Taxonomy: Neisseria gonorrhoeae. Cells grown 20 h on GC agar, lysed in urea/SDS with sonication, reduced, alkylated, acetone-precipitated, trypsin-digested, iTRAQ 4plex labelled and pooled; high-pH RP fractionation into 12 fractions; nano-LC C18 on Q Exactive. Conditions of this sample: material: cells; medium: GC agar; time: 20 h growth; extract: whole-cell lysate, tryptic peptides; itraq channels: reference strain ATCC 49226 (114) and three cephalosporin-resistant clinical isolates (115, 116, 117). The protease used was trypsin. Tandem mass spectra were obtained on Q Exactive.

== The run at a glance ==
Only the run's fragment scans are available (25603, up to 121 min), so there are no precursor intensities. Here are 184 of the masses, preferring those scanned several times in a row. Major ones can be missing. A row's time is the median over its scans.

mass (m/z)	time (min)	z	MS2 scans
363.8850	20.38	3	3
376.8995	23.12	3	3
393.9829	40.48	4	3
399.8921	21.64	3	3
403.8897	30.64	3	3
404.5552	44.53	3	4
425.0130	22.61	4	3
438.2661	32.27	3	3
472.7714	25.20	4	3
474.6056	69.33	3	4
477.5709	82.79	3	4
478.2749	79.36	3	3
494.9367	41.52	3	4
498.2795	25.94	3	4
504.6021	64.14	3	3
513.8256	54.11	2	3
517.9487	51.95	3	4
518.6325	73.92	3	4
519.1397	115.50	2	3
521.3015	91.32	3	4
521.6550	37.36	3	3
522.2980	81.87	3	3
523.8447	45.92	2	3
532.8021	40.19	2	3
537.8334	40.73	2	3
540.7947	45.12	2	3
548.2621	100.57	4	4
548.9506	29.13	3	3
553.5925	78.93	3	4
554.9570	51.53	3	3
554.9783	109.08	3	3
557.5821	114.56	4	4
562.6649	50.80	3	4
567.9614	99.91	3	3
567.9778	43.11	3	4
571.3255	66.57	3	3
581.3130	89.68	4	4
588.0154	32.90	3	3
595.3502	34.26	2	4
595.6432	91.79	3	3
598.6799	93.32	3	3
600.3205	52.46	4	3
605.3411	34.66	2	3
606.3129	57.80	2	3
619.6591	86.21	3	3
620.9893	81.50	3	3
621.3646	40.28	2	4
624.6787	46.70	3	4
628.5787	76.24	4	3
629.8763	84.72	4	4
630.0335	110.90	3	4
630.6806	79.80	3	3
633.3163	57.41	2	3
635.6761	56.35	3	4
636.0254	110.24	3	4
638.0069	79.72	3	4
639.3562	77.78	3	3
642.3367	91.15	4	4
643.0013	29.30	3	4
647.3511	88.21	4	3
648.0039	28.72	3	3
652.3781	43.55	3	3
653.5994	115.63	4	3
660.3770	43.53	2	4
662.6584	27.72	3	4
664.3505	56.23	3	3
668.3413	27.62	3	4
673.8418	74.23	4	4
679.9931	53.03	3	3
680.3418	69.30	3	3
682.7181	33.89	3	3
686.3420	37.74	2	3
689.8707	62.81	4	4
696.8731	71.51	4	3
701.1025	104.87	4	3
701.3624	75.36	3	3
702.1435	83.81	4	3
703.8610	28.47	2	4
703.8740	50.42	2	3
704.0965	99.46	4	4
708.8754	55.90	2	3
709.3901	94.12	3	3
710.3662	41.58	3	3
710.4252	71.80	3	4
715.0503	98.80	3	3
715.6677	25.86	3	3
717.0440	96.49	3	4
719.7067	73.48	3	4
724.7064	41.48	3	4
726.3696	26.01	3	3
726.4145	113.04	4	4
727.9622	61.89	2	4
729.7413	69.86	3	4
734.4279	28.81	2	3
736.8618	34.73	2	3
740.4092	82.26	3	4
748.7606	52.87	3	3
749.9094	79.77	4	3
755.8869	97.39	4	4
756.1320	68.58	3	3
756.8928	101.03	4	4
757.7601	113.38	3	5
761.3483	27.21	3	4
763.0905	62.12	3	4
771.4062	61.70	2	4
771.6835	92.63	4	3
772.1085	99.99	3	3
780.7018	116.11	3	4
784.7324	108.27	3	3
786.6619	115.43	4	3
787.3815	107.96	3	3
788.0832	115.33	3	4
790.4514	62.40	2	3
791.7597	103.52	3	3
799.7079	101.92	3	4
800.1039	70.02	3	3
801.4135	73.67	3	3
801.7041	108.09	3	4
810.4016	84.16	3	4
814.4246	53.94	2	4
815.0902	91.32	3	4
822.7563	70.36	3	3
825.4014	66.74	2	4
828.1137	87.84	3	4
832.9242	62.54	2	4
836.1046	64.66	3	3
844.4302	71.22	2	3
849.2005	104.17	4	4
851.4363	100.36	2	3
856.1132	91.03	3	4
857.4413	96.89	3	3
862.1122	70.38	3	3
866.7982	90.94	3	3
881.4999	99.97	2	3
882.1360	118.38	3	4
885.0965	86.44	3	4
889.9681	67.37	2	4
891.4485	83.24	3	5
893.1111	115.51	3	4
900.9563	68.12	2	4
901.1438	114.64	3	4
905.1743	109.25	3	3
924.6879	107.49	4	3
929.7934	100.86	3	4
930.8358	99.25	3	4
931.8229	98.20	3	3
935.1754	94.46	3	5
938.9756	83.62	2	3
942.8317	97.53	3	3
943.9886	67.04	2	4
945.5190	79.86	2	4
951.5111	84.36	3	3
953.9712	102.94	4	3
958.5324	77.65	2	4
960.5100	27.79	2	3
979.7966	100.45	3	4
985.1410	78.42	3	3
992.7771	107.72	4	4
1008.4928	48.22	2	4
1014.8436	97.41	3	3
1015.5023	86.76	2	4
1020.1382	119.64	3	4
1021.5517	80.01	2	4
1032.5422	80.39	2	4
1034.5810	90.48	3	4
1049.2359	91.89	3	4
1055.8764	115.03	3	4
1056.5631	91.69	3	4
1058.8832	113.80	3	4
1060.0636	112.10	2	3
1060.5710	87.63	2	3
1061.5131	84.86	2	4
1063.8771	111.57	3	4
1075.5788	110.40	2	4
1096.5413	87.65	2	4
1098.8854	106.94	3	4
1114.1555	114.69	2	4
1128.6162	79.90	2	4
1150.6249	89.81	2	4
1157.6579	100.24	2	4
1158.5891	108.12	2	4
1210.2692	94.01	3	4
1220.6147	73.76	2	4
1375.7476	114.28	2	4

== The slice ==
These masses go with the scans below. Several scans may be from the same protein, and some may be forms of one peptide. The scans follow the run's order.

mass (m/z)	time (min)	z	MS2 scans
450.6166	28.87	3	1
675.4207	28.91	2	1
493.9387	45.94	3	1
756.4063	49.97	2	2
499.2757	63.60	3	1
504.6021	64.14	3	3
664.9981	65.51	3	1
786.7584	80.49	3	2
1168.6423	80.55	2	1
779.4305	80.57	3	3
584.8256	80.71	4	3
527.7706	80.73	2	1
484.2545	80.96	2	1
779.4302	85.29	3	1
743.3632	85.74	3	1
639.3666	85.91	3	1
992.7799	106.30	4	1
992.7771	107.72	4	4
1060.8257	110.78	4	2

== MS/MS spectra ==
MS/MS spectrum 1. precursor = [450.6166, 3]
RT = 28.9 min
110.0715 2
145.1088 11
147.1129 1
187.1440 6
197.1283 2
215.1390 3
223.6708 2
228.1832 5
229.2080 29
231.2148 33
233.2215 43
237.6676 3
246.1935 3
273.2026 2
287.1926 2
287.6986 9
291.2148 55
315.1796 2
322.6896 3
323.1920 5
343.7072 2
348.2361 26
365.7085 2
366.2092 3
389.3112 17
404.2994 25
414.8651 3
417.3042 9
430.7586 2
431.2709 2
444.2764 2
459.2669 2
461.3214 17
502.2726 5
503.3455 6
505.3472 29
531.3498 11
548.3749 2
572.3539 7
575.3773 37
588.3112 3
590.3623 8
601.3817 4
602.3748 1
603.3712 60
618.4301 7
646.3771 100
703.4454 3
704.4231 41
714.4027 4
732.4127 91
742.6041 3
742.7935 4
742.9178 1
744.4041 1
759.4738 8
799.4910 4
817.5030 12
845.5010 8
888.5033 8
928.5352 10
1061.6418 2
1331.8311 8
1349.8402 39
Explained peaks: y1 (291.2148) | y2 (404.2994) | y3 (505.3472) | y4 (618.4301) | b1 (417.3042) | b2++ (237.6676) | b3 (603.3712) | b4 (732.4127) | b5 (845.5010) | y1-H2O (273.2026) | b4-H2O (714.4027) | b6-H2O (928.5352) | a1 (389.3112) | a3 (575.3773) | a4 (704.4231) | a5 (817.5030) | precursor (1349.8402) | int IT-CO (187.1440) | int IT-H2O (197.1283) | int IT (215.1390) | whole tag (145.1088)
Peptide candidates:
1. (itraq4)-K(itraq4)GEEITIK(itraq4) (very strong)
Protein: Probable periplasmic serine endoprotease DegP-like (mucD, A0AB74EEC1)

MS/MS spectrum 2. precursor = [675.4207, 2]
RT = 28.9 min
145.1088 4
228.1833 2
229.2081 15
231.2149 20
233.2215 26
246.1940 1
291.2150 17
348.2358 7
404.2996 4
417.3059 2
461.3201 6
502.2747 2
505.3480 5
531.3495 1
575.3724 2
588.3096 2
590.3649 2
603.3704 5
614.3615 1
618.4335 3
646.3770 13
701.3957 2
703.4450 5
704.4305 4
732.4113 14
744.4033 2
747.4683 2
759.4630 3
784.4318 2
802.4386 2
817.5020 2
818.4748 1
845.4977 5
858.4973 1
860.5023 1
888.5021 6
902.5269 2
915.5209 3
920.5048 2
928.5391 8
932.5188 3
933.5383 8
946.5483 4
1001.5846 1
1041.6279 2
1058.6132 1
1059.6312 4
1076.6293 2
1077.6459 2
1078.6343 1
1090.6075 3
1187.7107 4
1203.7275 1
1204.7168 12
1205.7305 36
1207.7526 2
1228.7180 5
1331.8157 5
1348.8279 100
Same neutral mass as scan 1, at another charge and at about the same time. Recurring here: that scan's b1, b3, b4, b5, y1, y2, y3 and y4.
Explained peaks: y1 (291.2150) | y2 (404.2996) | y3 (505.3480) | y4 (618.4335) | y5 (747.4683) | y7 (933.5383) | b1 (417.3059) | b3 (603.3704) | b4 (732.4113) | b5 (845.4977) | b6 (946.5483) | b7 (1059.6312) | y6-H2O (858.4973) | y7-H2O (915.5209) | b6-H2O (928.5391) | b7-H2O (1041.6279) | a3 (575.3724) | a5 (817.5020) | whole tag (145.1088)
Peptide candidates:
1. (itraq4)-K(itraq4)GEEITIK(itraq4) (very strong)
Protein: Probable periplasmic serine endoprotease DegP-like (mucD, A0AB74EEC1)
Probably mixed in: (itraq4)-K(itraq4)NDLELGK(itraq4) (2+, m/z 674.91): y2 (348.2358) | y3 (461.3201) | b2 (531.3495) | y4 (590.3649) | b3 (646.3770) | y5 (703.4450) | b4 (759.4630) | y6 (818.4748) | b5 (888.5021) | y7 (932.5188) | b6 (1001.5846) | b7 (1058.6132)

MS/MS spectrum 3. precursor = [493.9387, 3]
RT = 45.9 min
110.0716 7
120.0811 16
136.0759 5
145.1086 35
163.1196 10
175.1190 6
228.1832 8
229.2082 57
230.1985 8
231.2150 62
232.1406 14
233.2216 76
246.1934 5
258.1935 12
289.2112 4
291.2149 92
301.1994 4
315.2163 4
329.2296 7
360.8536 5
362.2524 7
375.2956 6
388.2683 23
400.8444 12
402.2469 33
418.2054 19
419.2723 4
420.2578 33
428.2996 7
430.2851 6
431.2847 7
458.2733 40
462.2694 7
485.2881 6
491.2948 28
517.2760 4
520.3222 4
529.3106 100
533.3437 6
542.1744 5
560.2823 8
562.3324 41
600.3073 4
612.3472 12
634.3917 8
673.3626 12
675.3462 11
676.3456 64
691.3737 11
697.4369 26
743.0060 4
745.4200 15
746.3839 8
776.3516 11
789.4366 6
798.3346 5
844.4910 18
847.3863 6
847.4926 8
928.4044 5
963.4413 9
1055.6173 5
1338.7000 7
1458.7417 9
Explained peaks: y1 (291.2149) | y2 (420.2578) | y3 (491.2948) | y4 (562.3324) | y5 (691.3737) | b1 (258.1935) | b2 (329.2296) | b3 (458.2733) | b4 (529.3106) | b5 (676.3456) | b6 (789.4366) | y2-H2O (402.2469) | y5-H2O (673.3626) | b5-CH4SO (612.3472) | a1 (230.1985) | whole tag (145.1086)
Peptide candidates:
1. (itraq4)-IAEAM(ox)IEAAEK(itraq4) (very strong)
Protein: Cysteine synthase (cysK, A0AAX2BZU2)

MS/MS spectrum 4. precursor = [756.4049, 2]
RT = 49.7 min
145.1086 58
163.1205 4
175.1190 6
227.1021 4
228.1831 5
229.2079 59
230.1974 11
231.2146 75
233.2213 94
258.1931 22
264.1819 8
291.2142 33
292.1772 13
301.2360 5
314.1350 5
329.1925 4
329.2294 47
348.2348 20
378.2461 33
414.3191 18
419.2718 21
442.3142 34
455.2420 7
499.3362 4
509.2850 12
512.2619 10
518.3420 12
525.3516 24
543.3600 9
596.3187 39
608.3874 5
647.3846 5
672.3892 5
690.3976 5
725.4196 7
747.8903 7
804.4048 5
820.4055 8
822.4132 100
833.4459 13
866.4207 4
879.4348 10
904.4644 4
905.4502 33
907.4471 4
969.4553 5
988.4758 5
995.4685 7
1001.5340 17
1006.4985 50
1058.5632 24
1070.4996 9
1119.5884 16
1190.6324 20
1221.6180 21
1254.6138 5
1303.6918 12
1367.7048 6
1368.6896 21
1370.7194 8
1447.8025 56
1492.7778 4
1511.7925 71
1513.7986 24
Explained peaks: y1 (291.2142) | y2 (378.2461) | y3 (509.2850) | y4 (596.3187) | y6 (822.4132) | y7 (969.4553) | y8 (1070.4996) | y10 (1254.6138) | b1 (258.1931) | b2 (329.2294) | b3 (442.3142) | b4 (543.3600) | b5 (690.3976) | y6-H2O (804.4048) | y7-CH4SO (905.4502) | y8-CH4SO (1006.4985) | y9-CH4SO (1119.5884) | b4-H2O (525.3516) | b5-H2O (672.3892) | a1 (230.1974) | a2 (301.2360) | a3 (414.3191) | precursor-NH3++ (747.8903) | int PES (314.1350) | whole tag (145.1086)
Peptide candidates:
1. (itraq4)-LAITM(ox)PESMSK(itraq4) (very strong)
Protein: Cysteine synthase (cysK, A0AAX2BZU2)

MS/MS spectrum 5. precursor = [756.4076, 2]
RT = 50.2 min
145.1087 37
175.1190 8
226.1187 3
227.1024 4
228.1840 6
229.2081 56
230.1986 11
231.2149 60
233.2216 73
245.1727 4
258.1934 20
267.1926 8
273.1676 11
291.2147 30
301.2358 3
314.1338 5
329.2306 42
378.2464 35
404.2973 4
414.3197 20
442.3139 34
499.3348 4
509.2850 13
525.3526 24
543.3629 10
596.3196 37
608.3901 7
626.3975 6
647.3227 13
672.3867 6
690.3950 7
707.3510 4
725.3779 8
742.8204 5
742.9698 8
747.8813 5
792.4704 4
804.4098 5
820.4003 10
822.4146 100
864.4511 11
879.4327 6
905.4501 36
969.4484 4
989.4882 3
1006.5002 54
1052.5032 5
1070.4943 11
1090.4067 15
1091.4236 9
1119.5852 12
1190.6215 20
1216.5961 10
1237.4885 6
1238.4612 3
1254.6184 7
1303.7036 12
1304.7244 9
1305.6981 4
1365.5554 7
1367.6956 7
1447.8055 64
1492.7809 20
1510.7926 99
Same precursor as scan 4. The peaks in common include scan 4's y1, y2, y3, y4, y6, y7, y8 and y10.
Explained peaks: y1 (291.2147) | y2 (378.2464) | y3 (509.2850) | y4 (596.3196) | y6 (822.4146) | y7 (969.4484) | y8 (1070.4943) | y10 (1254.6184) | b1 (258.1934) | b2 (329.2306) | b3 (442.3139) | b4 (543.3629) | b5 (690.3950) | y5-H2O (707.3510) | y6-H2O (804.4098) | y7-CH4SO (905.4501) | y8-CH4SO (1006.5002) | y9-CH4SO (1119.5852) | y10-CH4SO (1190.6215) | b4-H2O (525.3526) | b5-CH4SO (626.3975) | b5-H2O (672.3867) | a1 (230.1986) | a2 (301.2358) | a3 (414.3197) | int PES (314.1338) | whole tag (145.1087)
Peptide candidates:
1. (itraq4)-LAITM(ox)PESMSK(itraq4) (very strong)
Protein: Cysteine synthase (cysK, A0AAX2BZU2)

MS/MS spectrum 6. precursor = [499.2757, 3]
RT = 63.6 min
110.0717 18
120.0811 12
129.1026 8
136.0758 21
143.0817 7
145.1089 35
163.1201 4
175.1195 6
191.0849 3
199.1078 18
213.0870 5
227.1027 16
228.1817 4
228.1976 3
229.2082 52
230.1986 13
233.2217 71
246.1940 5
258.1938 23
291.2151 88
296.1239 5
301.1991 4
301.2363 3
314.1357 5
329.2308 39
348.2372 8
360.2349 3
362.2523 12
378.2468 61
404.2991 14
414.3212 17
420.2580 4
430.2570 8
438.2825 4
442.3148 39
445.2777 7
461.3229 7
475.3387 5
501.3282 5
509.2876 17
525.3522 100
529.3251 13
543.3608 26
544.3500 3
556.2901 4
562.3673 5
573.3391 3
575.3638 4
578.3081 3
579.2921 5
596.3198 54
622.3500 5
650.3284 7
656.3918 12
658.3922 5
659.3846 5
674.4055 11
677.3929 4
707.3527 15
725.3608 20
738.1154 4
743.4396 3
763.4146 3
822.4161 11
Against scan 4, the neutral mass is about 15.99 Da lighter. The peaks in common include scan 4's b2, b3, b4, y1, y2, y3, y4 and y6. Shifted by that mass: scan 4's b5 to 674.4055.
Explained peaks: y1 (291.2151) | y2 (378.2468) | y3 (509.2876) | y4 (596.3198) | y5 (725.3608) | y6 (822.4161) | b1 (258.1938) | b2 (329.2308) | b3 (442.3148) | b4 (543.3608) | b5 (674.4055) | y2-H2O (360.2349) | y4-H2O (578.3081) | y4-NH3 (579.2921) | y5-H2O (707.3527) | b4-H2O (525.3522) | b5-H2O (656.3918) | a1 (230.1986) | a2 (301.2363) | a3 (414.3212) | int PE-CO (199.1078) | int PE (227.1027) | int PES-H2O (296.1239) | int PES (314.1357) | whole tag (145.1089)
Peptide candidates:
1. (itraq4)-LAITMPESMSK(itraq4) (very strong)
Protein: Cysteine synthase (cysK, A0AAX2BZU2)

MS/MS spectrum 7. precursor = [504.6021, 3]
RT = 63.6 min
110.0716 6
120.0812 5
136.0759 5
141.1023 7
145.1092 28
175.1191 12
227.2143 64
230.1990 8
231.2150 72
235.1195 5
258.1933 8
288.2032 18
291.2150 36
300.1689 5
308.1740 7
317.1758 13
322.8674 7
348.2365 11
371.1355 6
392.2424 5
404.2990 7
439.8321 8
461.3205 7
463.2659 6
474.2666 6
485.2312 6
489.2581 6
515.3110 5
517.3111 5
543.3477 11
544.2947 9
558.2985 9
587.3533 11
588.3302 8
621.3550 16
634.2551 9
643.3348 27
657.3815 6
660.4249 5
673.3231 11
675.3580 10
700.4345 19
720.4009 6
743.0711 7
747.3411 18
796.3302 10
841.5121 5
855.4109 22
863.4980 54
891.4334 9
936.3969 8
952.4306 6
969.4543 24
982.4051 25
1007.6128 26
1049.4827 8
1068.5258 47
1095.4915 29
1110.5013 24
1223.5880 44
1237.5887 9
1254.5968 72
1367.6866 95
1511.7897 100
Explained peaks: y1 (291.2150) | y7 (969.4543) | y7++ (485.2312) | y10 (1254.5968) | b1 (258.1933) | y7-NH3 (952.4306) | y10-NH3 (1237.5887) | a1 (230.1990) | whole tag (145.1092)
Peptide candidates:
1. (itraq4)-LAITMPESM(ox)SK(itraq4) (very weak)
2. (itraq4)-LAITM(ox)PESMSK(itraq4) (very weak)
The peaks do not settle the modification site.
Protein: Cysteine synthase (cysK, A0AAX2BZU2), if the peptide is right

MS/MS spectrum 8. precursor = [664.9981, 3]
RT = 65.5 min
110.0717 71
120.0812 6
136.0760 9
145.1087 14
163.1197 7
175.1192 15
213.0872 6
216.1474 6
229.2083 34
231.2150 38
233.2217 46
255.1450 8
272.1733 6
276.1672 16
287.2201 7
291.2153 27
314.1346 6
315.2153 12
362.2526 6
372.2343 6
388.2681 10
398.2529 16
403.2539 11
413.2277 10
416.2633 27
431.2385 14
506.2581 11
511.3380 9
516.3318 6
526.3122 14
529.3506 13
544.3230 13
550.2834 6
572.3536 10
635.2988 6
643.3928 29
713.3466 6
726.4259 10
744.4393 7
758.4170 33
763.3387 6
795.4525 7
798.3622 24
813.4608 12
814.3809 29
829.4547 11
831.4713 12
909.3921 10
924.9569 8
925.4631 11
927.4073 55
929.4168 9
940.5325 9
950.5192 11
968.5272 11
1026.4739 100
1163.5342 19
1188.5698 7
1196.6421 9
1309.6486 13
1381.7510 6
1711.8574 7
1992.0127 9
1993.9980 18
Explained peaks: y1 (175.1192) | y2 (272.1733) | y4 (550.2834) | y5 (713.3466) | y7 (929.4168) | y8 (1026.4739) | y9 (1163.5342) | b1 (216.1474) | b3 (431.2385) | b4 (544.3230) | b5 (643.3928) | b6 (758.4170) | b7 (829.4547) | y2-NH3 (255.1450) | b3-H2O (413.2277) | b4-H2O (526.3122) | a4 (516.3318) | int PD (213.0872) | int PDT (314.1346) | imm. H (110.0717) | imm. F (120.0812) | imm. Y (136.0760) | whole tag (145.1087)
Peptide candidates:
1. (itraq4)-AQSLVDAHPDTYFMPR isolated at M+1 (very strong)
Protein: Cysteine synthase (cysK, A0AAX2BZU2)

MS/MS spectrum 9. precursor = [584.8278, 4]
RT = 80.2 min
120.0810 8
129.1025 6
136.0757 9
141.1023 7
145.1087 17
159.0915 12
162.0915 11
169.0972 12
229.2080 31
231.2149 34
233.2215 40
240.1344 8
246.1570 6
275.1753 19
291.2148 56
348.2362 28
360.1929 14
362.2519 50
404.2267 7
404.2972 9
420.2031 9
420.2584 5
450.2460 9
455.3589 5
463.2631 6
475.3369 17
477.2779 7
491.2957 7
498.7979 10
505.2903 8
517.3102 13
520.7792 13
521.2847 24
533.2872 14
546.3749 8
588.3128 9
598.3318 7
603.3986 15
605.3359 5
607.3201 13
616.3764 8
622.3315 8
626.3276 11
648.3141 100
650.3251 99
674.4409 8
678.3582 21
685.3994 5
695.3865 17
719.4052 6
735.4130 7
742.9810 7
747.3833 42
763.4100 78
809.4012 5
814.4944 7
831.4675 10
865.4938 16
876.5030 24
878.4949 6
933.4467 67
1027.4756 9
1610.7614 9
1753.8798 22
Explained peaks: y1 (291.2148) | y2 (362.2519) | y3 (475.3369) | y4 (546.3749) | y5 (603.3986) | y6 (674.4409) | y8 (878.4949) | b1 (246.1570) | b3 (450.2460) | b4 (521.2847) | b5 (650.3251) | b6 (763.4100) | b7 (876.5030) | y8-CH4SO (814.4944) | a5 (622.3315) | a6 (735.4130) | int PAA (240.1344) | imm. F (120.0810) | whole tag (145.1087)
Peptide candidates:
1. (itraq4)-TFGAELILTPAAEGM(ox)AGAIAK(itraq4) (very strong)
Protein: Cysteine synthase (cysK, A0AAX2BZU2)

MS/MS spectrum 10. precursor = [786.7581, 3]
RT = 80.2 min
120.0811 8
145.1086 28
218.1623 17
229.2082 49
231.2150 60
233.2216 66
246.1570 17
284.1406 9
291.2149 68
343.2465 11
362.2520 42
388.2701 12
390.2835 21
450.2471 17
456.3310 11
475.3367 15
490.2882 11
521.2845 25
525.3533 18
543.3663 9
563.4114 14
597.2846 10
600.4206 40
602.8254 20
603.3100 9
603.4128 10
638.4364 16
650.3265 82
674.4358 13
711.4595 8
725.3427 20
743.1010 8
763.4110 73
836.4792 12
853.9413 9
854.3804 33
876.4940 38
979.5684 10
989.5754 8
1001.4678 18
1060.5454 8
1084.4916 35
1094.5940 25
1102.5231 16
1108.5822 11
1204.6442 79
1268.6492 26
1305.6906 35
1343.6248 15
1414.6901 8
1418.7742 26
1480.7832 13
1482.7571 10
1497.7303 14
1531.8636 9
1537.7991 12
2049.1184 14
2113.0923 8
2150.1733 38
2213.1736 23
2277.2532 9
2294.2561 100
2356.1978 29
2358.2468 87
Against scan 9, this peptide measures about 21.97 Da heavier. The peaks in common include that scan's b4, b5, b6, b7, y1, y2, y3 and y6.
Explained peaks: y1 (291.2149) | y2 (362.2520) | y3 (475.3367) | y6 (674.4358) | y12 (1268.6492) | y20 (2113.0923) | b1 (246.1570) | b3 (450.2471) | b4 (521.2845) | b5 (650.3265) | b6 (763.4110) | b7 (876.4940) | b8 (989.5754) | b13 (1480.7832) | b14 (1537.7991) | y12-CH4SO (1204.6442) | y13-CH4SO (1305.6906) | y14-CH4SO (1418.7742) | y15-CH4SO (1531.8636) | y20-CH4SO (2049.1184) | a1 (218.1623) | precursor (2358.2468) | imm. F (120.0811) | whole tag (145.1086)
Peptide candidates:
1. (itraq4)-TFGAELILTPAAEGM(ox)AGAIAK(itraq4) plus a sodium ion in place of a proton (+21.982 Da), site not determined (strong)
Protein: Cysteine synthase (cysK, A0AAX2BZU2)

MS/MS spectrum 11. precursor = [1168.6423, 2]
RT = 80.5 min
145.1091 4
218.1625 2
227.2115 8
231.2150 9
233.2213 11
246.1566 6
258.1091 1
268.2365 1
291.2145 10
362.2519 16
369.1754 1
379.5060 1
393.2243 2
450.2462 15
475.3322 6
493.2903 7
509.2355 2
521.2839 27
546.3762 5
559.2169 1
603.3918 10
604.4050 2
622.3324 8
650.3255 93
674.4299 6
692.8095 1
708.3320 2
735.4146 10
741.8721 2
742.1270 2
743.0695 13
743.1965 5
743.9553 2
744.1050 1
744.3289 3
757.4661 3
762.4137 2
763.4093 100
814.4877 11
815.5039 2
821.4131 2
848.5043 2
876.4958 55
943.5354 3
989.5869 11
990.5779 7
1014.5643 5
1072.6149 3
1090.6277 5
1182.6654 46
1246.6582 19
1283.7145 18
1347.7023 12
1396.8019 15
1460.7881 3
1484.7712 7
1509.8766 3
The same neutral mass as scan 9, at another charge and at about the same time. Recurring here: scan 9's b6, b7, y1, y2, y3, y4, y5 and y6.
Explained peaks: y1 (291.2145) | y2 (362.2519) | y3 (475.3322) | y4 (546.3762) | y5 (603.3918) | y6 (674.4299) | y12 (1246.6582) | y13 (1347.7023) | y14 (1460.7881) | b1 (246.1566) | b2 (393.2243) | b3 (450.2462) | b4 (521.2839) | b5 (650.3255) | b6 (763.4093) | b7 (876.4958) | b8 (989.5869) | b9 (1090.6277) | y7-CH4SO (757.4661) | y8-CH4SO (814.4877) | y9-CH4SO (943.5354) | y10-CH4SO (1014.5643) | y12-CH4SO (1182.6654) | y13-CH4SO (1283.7145) | y15-CH4SO (1509.8766) | b9-H2O (1072.6149) | a1 (218.1625) | a4 (493.2903) | a5 (622.3324) | a6 (735.4146) | a7 (848.5043) | int GAE (258.1091) | int PAAE (369.1754) | whole tag (145.1091)
Peptide candidates:
1. (itraq4)-TFGAELILTPAAEGM(ox)AGAIAK(itraq4) (very strong)
Protein: Cysteine synthase (cysK, A0AAX2BZU2)

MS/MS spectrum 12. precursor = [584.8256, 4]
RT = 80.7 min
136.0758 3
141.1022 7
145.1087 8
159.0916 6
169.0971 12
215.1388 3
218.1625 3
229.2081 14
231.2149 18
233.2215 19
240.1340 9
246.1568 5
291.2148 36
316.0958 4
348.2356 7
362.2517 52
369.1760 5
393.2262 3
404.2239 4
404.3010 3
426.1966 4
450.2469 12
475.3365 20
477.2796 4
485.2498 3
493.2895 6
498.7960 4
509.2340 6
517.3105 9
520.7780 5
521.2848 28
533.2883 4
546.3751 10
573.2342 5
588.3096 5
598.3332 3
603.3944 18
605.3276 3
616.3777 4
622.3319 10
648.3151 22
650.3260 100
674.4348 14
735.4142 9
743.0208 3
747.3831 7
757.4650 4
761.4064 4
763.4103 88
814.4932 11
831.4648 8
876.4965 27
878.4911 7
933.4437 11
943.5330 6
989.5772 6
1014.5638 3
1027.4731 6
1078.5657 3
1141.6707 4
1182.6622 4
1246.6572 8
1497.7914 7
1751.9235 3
The same neutral mass as scan 11, at another charge and at about the same time. Shared peaks include that scan's b8, y1, y2, y3, y4, y5, y6 and y12.
Explained peaks: y1 (291.2148) | y2 (362.2517) | y3 (475.3365) | y4 (546.3751) | y5 (603.3944) | y6 (674.4348) | y8 (878.4911) | y10 (1078.5657) | y12 (1246.6572) | b1 (246.1568) | b2 (393.2262) | b3 (450.2469) | b4 (521.2848) | b5 (650.3260) | b6 (763.4103) | b7 (876.4965) | b8 (989.5772) | y7-CH4SO (757.4650) | y8-CH4SO (814.4932) | y9-CH4SO (943.5330) | y10-CH4SO (1014.5638) | y12-CH4SO (1182.6622) | a1 (218.1625) | a4 (493.2895) | a5 (622.3319) | a6 (735.4142) | int PA-CO (141.1022) | int PA (169.0971) | int LT (215.1388) | int PAA (240.1340) | int PAAE (369.1760) | int PAAEG (426.1966) | int PAAEGM(ox) (573.2342) | whole tag (145.1087)
Peptide candidates:
1. (itraq4)-TFGAELILTPAAEGM(ox)AGAIAK(itraq4) (very strong)
Protein: Cysteine synthase (cysK, A0AAX2BZU2)

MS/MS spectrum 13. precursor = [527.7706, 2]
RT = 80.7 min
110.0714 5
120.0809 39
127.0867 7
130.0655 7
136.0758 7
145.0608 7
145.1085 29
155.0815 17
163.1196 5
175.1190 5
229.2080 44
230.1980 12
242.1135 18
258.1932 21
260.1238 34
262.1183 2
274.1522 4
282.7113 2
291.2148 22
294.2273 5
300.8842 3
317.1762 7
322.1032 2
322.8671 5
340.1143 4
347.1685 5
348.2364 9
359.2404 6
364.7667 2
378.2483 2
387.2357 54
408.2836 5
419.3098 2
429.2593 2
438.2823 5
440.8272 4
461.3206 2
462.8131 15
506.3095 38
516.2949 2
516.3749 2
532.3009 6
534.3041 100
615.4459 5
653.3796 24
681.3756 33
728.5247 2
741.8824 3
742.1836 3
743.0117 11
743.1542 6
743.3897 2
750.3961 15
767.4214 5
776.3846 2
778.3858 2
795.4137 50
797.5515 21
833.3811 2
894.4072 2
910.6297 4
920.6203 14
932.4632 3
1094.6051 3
Explained peaks: y3 (260.1238) | b1 (258.1932) | b2 (387.2357) | b3 (534.3041) | b4 (681.3756) | b5 (795.4137) | y2-H2O (145.0608) | y3-H2O (242.1135) | b3-H2O (516.2949) | b5-NH3 (778.3858) | b7-NH3 (932.4632) | a1 (230.1980) | a2 (359.2404) | a3 (506.3095) | a4 (653.3796) | a5 (767.4214) | int PG-CO (127.0867) | int PG (155.0815) | int FN (262.1183) | imm. F (120.0809) | whole tag (145.1085)
Peptide candidates:
1. (itraq4)-LEFFNPGS (strong)
Protein: Cysteine synthase (cysK, A0AAX2BZU2)

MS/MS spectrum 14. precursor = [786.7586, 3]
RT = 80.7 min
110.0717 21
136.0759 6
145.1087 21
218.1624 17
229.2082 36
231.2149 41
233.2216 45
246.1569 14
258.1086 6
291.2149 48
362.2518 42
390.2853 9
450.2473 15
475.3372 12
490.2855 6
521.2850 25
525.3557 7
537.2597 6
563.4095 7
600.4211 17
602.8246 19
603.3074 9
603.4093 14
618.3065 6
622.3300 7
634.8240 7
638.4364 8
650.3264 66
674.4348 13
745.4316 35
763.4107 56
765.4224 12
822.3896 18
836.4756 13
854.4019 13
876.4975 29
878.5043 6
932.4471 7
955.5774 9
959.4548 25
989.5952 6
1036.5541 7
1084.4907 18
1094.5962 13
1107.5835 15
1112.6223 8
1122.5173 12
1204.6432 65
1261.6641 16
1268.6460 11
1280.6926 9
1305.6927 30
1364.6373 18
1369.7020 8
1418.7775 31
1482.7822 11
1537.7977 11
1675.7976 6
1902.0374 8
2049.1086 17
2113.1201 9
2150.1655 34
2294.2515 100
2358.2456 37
The same precursor as scan 10. The peaks in common include that scan's b8, b14, y1, y2, y3, y6, y12 and y20.
Explained peaks: y1 (291.2149) | y2 (362.2518) | y3 (475.3372) | y6 (674.4348) | y8 (878.5043) | y12 (1268.6460) | y12++ (634.8240) | y13 (1369.7020) | y14 (1482.7822) | y20 (2113.1201) | b1 (246.1569) | b3 (450.2473) | b4 (521.2850) | b5 (650.3264) | b6 (763.4107) | b7 (876.4975) | b8 (989.5952) | b14 (1537.7977) | y10-CH4SO (1036.5541) | y12-CH4SO (1204.6432) | y12-CH4SO++ (602.8246) | y13-CH4SO (1305.6927) | y14-CH4SO (1418.7775) | y19-CH4SO (1902.0374) | y20-CH4SO (2049.1086) | a1 (218.1624) | a5 (622.3300) | precursor-CH4SO+++ (765.4224) | int GAE (258.1086) | whole tag (145.1087)
Peptide candidates:
1. (itraq4)-TFGAELILTPAAEGM(ox)AGAIAK(itraq4), carrying a sodium ion in place of a proton (+21.982 Da) at an undetermined site (strong)
Protein: Cysteine synthase (cysK, A0AAX2BZU2)

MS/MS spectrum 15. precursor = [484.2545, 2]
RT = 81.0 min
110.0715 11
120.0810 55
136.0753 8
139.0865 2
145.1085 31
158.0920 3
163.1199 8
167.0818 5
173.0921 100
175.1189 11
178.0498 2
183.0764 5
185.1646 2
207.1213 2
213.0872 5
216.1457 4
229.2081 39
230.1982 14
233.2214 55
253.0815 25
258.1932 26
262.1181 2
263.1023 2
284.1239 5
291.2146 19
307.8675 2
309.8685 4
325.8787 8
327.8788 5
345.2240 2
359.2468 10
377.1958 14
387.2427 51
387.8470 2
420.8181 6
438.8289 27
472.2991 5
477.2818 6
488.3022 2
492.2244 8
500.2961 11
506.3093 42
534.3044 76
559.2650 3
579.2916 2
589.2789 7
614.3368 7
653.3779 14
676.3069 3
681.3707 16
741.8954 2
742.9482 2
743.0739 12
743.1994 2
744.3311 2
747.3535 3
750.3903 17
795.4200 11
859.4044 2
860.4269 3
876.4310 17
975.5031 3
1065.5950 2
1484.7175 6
Relative to scan 13, this peptide measures about 87.03 Da lighter. Recurring here: that scan's b1, b3, b4 and b5. Moved by the same mass: that scan's y3 to 173.0921 (y2 here).
Explained peaks: y2 (173.0921) | b1 (258.1932) | b3 (534.3044) | b4 (681.3707) | b5 (795.4200) | a1 (230.1982) | a2 (359.2468) | a3 (506.3093) | a4 (653.3779) | int FN (262.1181) | imm. F (120.0810) | whole tag (145.1085)
Peptide candidates:
1. (itraq4)-LEFFNPG (strong)
Protein: Cysteine synthase (cysK, A0AAX2BZU2)

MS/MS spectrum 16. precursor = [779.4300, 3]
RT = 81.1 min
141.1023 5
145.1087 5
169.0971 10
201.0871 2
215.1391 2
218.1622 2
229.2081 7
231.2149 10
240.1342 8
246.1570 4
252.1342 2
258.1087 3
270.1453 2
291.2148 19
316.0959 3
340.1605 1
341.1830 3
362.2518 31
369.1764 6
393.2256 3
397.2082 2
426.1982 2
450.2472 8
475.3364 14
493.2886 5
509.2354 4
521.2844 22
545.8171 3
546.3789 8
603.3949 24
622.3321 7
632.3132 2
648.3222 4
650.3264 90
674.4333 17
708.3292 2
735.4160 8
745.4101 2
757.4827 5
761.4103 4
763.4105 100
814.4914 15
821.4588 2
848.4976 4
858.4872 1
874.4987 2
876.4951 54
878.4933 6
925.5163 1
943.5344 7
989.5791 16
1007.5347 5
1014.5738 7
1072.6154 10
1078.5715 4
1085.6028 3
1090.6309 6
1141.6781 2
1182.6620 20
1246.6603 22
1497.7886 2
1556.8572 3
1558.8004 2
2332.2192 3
The same neutral mass as scan 11, at another charge. Shared peaks include scan 11's b9, y1, y2, y3, y4, y5, y6 and y12.
Explained peaks: y1 (291.2148) | y2 (362.2518) | y3 (475.3364) | y4 (546.3789) | y5 (603.3949) | y6 (674.4333) | y8 (878.4933) | y9 (1007.5347) | y10 (1078.5715) | y12 (1246.6603) | b1 (246.1570) | b2 (393.2256) | b3 (450.2472) | b4 (521.2844) | b5 (650.3264) | b6 (763.4105) | b7 (876.4951) | b8 (989.5791) | b9 (1090.6309) | y8-CH4SO (814.4914) | y9-CH4SO (943.5344) | y10-CH4SO (1014.5738) | y11-CH4SO (1085.6028) | y12-CH4SO (1182.6620) | y15-NH3 (1556.8572) | b5-H2O (632.3132) | b7-H2O (858.4872) | b9-H2O (1072.6154) | a1 (218.1622) | a4 (493.2886) | a5 (622.3321) | a6 (735.4160) | a7 (848.4976) | int PA-CO (141.1023) | int PA (169.0971) | int AE (201.0871) | int LT (215.1391) | int PAA (240.1342) | int TPA-H2O (252.1342) | int GAE (258.1087) | int TPA (270.1453) | int TPAA (341.1830) | int PAAE (369.1764) | int PAAEG (426.1982) | whole tag (145.1087)
Peptide candidates:
1. (itraq4)-TFGAELILTPAAEGM(ox)AGAIAK(itraq4) (very strong)
Protein: Cysteine synthase (cysK, A0AAX2BZU2)

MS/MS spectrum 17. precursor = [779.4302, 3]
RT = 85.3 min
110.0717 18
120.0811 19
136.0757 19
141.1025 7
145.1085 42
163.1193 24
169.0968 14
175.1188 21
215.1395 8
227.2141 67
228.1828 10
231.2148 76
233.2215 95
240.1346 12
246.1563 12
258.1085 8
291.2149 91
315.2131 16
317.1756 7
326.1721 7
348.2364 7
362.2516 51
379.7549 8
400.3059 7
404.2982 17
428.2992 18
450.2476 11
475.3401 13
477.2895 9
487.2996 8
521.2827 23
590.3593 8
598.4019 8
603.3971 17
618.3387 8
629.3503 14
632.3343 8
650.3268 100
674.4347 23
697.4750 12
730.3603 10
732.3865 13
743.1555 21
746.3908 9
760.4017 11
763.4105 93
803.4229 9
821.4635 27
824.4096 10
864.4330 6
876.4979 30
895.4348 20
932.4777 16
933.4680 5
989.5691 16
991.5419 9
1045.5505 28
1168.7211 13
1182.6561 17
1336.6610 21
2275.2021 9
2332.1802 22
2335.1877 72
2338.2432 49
Same precursor as scan 16, but 4 min later. Recurring here: that scan's b6, b7, b8, y1, y2, y3, y5 and y6.
Explained peaks: y1 (291.2149) | y2 (362.2516) | y3 (475.3401) | y5 (603.3971) | y6 (674.4347) | y7 (821.4635) | b1 (246.1563) | b3 (450.2476) | b4 (521.2827) | b5 (650.3268) | b6 (763.4105) | b7 (876.4979) | b8 (989.5691) | y12-CH4SO (1182.6561) | int PAA (240.1346) | int GAE (258.1085) | imm. F (120.0811) | whole tag (145.1085)
Peptide candidates:
1. (itraq4)-TFGAELILTPAAEGM(ox)AGAIAK(itraq4) (very strong)
Protein: Cysteine synthase (cysK, A0AAX2BZU2)

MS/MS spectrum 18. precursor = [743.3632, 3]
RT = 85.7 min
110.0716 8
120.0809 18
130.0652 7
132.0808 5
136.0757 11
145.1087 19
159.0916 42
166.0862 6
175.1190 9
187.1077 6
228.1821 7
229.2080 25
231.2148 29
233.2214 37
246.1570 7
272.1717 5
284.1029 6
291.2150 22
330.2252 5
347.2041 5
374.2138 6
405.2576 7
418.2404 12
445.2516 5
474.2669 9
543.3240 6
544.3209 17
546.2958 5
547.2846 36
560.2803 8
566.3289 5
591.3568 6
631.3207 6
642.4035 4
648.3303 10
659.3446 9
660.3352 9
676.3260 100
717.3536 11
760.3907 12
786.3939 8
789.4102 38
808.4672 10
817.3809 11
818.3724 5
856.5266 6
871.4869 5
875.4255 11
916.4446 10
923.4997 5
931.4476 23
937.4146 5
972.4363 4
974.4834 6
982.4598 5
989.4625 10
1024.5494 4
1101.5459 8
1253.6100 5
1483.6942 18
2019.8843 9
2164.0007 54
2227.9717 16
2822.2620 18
Explained peaks: y1 (166.0862) | y6 (808.4672) | y7 (923.4997) | y8 (1024.5494) | y10 (1253.6100) | b1 (246.1570) | b2 (347.2041) | b3 (418.2404) | b4 (547.2846) | b5 (676.3260) | b6 (789.4102) | b13++ (875.4255) | b14-NH3++ (916.4446) | a5 (648.3303) | int DGK(itraq4) (445.2516) | int DGK(itraq4)V (544.3209) | int TDGK(itraq4) (546.2958) | imm. F (120.0809) | imm. W (159.0916) | whole tag (145.1087)
Peptide candidates:
1. (itraq4)-TTAEEIWNDTDGK(itraq4)VDVF (strong)
Protein: Cysteine synthase (cysK, A0AAX2BZU2)

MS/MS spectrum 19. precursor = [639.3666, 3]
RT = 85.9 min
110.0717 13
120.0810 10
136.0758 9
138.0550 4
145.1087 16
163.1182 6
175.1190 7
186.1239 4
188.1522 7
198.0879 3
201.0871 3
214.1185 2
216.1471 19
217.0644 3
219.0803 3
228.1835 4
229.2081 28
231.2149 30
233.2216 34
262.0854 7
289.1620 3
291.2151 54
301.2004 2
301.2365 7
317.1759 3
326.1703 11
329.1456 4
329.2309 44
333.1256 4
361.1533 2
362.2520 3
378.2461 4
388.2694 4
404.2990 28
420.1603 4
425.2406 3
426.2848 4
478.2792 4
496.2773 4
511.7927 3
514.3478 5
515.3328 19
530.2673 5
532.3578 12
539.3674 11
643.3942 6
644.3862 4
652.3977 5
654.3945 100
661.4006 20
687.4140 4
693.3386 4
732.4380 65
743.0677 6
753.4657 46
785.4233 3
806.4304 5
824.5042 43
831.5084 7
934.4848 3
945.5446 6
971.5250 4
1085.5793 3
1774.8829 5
Explained peaks: y1 (291.2151) | y2 (404.2990) | y3 (532.3578) | y4 (661.4006) | y5 (732.4380) | y6 (831.5084) | y7 (945.5446) | b1 (216.1471) | b2 (329.2309) | b3 (426.2848) | b4 (539.3674) | b5 (654.3945) | b6 (753.4657) | b7 (824.5042) | b9 (1085.5793) | y3-H2O (514.3478) | y3-NH3 (515.3328) | y4-H2O (643.3942) | y13-H2O++ (785.4233) | a1 (188.1522) | a2 (301.2365) | int NV-CO (186.1239) | int AE (201.0871) | int NV (214.1185) | int AM(ox) (219.0803) | int M(ox)N (262.0854) | int PID (326.1703) | int AEQ (329.1456) | int AM(ox)N (333.1256) | int M(ox)NV (361.1533) | int PIDV (425.2406) | int PIDVA (496.2773) | whole tag (145.1087)
Peptide candidates:
1. (itraq4)-AIPIDVAM(ox)NVAEQLK(itraq4) (very strong)
Protein: Probable periplasmic serine endoprotease DegP-like (mucD, A0AB74EEC1)

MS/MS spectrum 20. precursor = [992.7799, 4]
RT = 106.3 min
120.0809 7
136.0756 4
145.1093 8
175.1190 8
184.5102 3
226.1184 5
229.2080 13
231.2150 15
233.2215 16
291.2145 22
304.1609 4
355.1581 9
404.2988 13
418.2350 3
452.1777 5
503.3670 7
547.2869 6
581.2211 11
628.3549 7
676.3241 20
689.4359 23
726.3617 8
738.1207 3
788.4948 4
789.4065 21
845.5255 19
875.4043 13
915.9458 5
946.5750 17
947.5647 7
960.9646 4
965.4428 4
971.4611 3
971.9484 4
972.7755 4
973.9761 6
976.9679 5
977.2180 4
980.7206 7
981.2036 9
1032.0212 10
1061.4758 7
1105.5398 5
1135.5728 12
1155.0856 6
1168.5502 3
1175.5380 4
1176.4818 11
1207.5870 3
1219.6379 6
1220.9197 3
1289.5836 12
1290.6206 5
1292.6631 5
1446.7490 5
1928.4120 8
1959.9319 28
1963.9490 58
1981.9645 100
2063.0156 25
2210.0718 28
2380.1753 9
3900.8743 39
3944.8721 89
Relative to scan 18, the neutral mass is about 1740.02 Da heavier. Shared peaks include that scan's b3, b4, b5 and b6.
Explained peaks: y1 (291.2145) | y2 (404.2988) | y3 (503.3670) | y5 (689.4359) | y6 (788.4948) | y7 (845.5255) | y8 (946.5750) | b3 (418.2350) | b4 (547.2869) | b5 (676.3241) | b6 (789.4065) | b15 (1963.9490) | b16 (2063.0156) | b16++ (1032.0212) | b17 (2210.0718) | b17++ (1105.5398) | b18++ (1155.0856) | b19 (2380.1753) | b14-H2O++ (915.9458) | b15-NH3++ (973.9761) | imm. F (120.0809) | whole tag (145.1093)
Peptide candidates:
1. (itraq4)-TTAEEIWNDTDGK(itraq4)VDVFVAGVGTGGTITGVGEVLK(itraq4) (strong)
Protein: Cysteine synthase (cysK, A0AAX2BZU2)

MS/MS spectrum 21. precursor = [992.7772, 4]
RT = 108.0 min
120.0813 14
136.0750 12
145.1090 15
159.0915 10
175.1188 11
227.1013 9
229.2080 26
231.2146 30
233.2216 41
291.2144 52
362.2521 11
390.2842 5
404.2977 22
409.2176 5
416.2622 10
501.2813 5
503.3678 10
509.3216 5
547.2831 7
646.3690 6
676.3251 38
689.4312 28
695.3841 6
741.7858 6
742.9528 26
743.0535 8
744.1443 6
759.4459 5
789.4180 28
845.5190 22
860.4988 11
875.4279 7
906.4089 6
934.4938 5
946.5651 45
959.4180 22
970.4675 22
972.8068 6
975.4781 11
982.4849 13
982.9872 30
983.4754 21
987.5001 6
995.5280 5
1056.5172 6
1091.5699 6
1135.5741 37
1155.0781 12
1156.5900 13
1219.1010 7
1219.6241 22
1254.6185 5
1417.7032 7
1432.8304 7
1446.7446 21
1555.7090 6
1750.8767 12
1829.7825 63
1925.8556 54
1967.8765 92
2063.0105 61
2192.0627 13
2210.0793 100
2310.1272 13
Same precursor as scan 20, but 2 min later. Shared peaks include that scan's b17, b18++, y1, y2, y3, y5, y7 and y8.
Explained peaks: y1 (291.2144) | y2 (404.2977) | y3 (503.3678) | y5 (689.4312) | y7 (845.5190) | y8 (946.5651) | b4 (547.2831) | b5 (676.3251) | b13++ (875.4279) | b16 (2063.0105) | b17 (2210.0793) | b18++ (1155.0781) | b20++ (1219.1010) | b17-H2O (2192.0627) | imm. F (120.0813) | imm. W (159.0915) | whole tag (145.1090)
Peptide candidates:
1. (itraq4)-TTAEEIWNDTDGK(itraq4)VDVFVAGVGTGGTITGVGEVLK(itraq4) (very strong)
Protein: Cysteine synthase (cysK, A0AAX2BZU2)

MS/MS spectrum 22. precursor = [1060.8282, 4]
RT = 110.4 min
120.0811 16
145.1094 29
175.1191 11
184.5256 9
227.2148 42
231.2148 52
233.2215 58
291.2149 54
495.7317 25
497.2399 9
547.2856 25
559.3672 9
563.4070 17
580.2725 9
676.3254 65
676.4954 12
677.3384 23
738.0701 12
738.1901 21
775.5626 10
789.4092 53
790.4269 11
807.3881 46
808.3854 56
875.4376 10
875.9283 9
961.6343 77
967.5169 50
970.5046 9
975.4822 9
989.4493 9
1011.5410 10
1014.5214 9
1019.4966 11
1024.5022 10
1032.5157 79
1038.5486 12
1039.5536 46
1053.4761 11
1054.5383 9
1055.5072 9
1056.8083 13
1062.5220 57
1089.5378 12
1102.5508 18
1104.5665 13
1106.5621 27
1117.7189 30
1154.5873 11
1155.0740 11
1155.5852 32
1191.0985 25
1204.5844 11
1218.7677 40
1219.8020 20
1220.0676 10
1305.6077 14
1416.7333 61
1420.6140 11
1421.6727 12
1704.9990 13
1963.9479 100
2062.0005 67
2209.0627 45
Compared with scan 20, this peptide measures about 272.19 Da heavier. Recurring here: scan 20's b4, b5, b6, b15, b18++ and y1. Shifted by that mass: that scan's y2 to 676.4954 (y3 here), y3 to 775.5626 (y4 here), y5 to 961.6343 (y6 here), y7 to 1117.7189 (y8 here), y8 to 1218.7677 (y9 here).
Explained peaks: y1 (291.2149) | y2 (563.4070) | y3 (676.4954) | y4 (775.5626) | y6 (961.6343) | y8 (1117.7189) | y8++ (559.3672) | y9 (1218.7677) | y15 (1704.9990) | b4 (547.2856) | b5 (676.3254) | b6 (789.4092) | b7 (975.4822) | b8 (1089.5378) | b10 (1305.6077) | b11 (1420.6140) | b13++ (875.4376) | b15 (1963.9479) | b18++ (1155.0740) | imm. F (120.0811) | whole tag (145.1094)
Peptide candidates:
1. (itraq4)-TTAEEIWNDTDGK(itraq4)VDVFVAGVGTGGTITGVGEVLK(itraq4)K(itraq4) (very strong)
Protein: Cysteine synthase (cysK, A0AAX2BZU2)

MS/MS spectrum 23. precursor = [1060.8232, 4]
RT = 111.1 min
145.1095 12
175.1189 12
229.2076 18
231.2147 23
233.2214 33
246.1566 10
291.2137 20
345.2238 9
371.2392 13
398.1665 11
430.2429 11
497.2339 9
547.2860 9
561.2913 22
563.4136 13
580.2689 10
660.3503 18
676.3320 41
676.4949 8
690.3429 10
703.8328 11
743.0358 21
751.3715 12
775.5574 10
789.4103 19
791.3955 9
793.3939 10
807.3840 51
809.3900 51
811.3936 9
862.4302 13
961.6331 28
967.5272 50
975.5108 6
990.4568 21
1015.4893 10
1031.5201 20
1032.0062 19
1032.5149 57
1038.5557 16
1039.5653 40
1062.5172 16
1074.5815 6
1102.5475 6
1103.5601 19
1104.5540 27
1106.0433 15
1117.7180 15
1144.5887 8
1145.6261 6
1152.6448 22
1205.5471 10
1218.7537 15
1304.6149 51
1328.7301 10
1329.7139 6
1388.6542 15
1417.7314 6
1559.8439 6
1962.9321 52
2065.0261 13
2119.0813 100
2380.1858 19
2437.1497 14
Same precursor as scan 22. Shared peaks include that scan's b6, y1, y2, y3, y4, y6, y8 and y9.
Explained peaks: y1 (291.2137) | y2 (563.4136) | y3 (676.4949) | y4 (775.5574) | y6 (961.6331) | y8 (1117.7180) | y9 (1218.7537) | b1 (246.1566) | b4 (547.2860) | b5 (676.3320) | b6 (789.4103) | b16++ (1032.0062) | b19 (2380.1858) | whole tag (145.1095)
Peptide candidates:
1. (itraq4)-TTAEEIWNDTDGK(itraq4)VDVFVAGVGTGGTITGVGEVLK(itraq4)K(itraq4) (strong)
Protein: Cysteine synthase (cysK, A0AAX2BZU2)
Probably mixed in: (itraq4)-TISDETALAMGLIENLQR (2+, m/z 1060.06): y1 (175.1189) | b5 (690.3429) | b7 (862.4302) | b8 (975.5108) | y12 (1328.7301)

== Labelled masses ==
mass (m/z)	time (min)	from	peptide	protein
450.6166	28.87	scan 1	(itraq4)-K(itraq4)GEEITIK(itraq4)	mucD
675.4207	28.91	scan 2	(itraq4)-K(itraq4)GEEITIK(itraq4)	mucD
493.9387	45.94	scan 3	(itraq4)-IAEAM(ox)IEAAEK(itraq4)	cysK
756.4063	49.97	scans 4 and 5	(itraq4)-LAITM(ox)PESMSK(itraq4)	cysK
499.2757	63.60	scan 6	(itraq4)-LAITMPESMSK(itraq4)	cysK
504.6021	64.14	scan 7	(itraq4)-LAITMPESM(ox)SK(itraq4) (only a guess)	cysK, if the peptide is right
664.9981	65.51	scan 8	(itraq4)-AQSLVDAHPDTYFMPR isolated at M+1	cysK
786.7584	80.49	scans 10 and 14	(itraq4)-TFGAELILTPAAEGM(ox)AGAIAK(itraq4) with a sodium ion in place of a proton (+21.982 Da) (unlocalised)	cysK
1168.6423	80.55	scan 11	(itraq4)-TFGAELILTPAAEGM(ox)AGAIAK(itraq4)	cysK
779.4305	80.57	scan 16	(itraq4)-TFGAELILTPAAEGM(ox)AGAIAK(itraq4)	cysK
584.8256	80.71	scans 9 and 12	(itraq4)-TFGAELILTPAAEGM(ox)AGAIAK(itraq4)	cysK
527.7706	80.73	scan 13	(itraq4)-LEFFNPGS	cysK
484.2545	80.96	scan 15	(itraq4)-LEFFNPG	cysK
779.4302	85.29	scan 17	(itraq4)-TFGAELILTPAAEGM(ox)AGAIAK(itraq4)	cysK
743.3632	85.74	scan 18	(itraq4)-TTAEEIWNDTDGK(itraq4)VDVF	cysK
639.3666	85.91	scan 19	(itraq4)-AIPIDVAM(ox)NVAEQLK(itraq4)	mucD
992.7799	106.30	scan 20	(itraq4)-TTAEEIWNDTDGK(itraq4)VDVFVAGVGTGGTITGVGEVLK(itraq4)	cysK
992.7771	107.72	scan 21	(itraq4)-TTAEEIWNDTDGK(itraq4)VDVFVAGVGTGGTITGVGEVLK(itraq4)	cysK
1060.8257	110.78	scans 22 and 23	(itraq4)-TTAEEIWNDTDGK(itraq4)VDVFVAGVGTGGTITGVGEVLK(itraq4)K(itraq4)	cysK

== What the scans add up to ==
- Scans 1, 2 and 19: 2 peptides of Probable periplasmic serine endoprotease DegP-like (mucD, A0AB74EEC1). These scans cover residues 277-291 and 380-387 of its 499 residues.
- Scans 3, 4, 5, 6, 8, 9, 10, 11, 12, 13, 14, 15, 16, 17, 18, 20, 21, 22 and 23: 9 peptides of Cysteine synthase (cysK, A0AAX2BZU2). These scans cover residues 34-41, 47-57, 90-100, 108-144 and 158-193 of its 310 residues. Scan 7 may belong here too.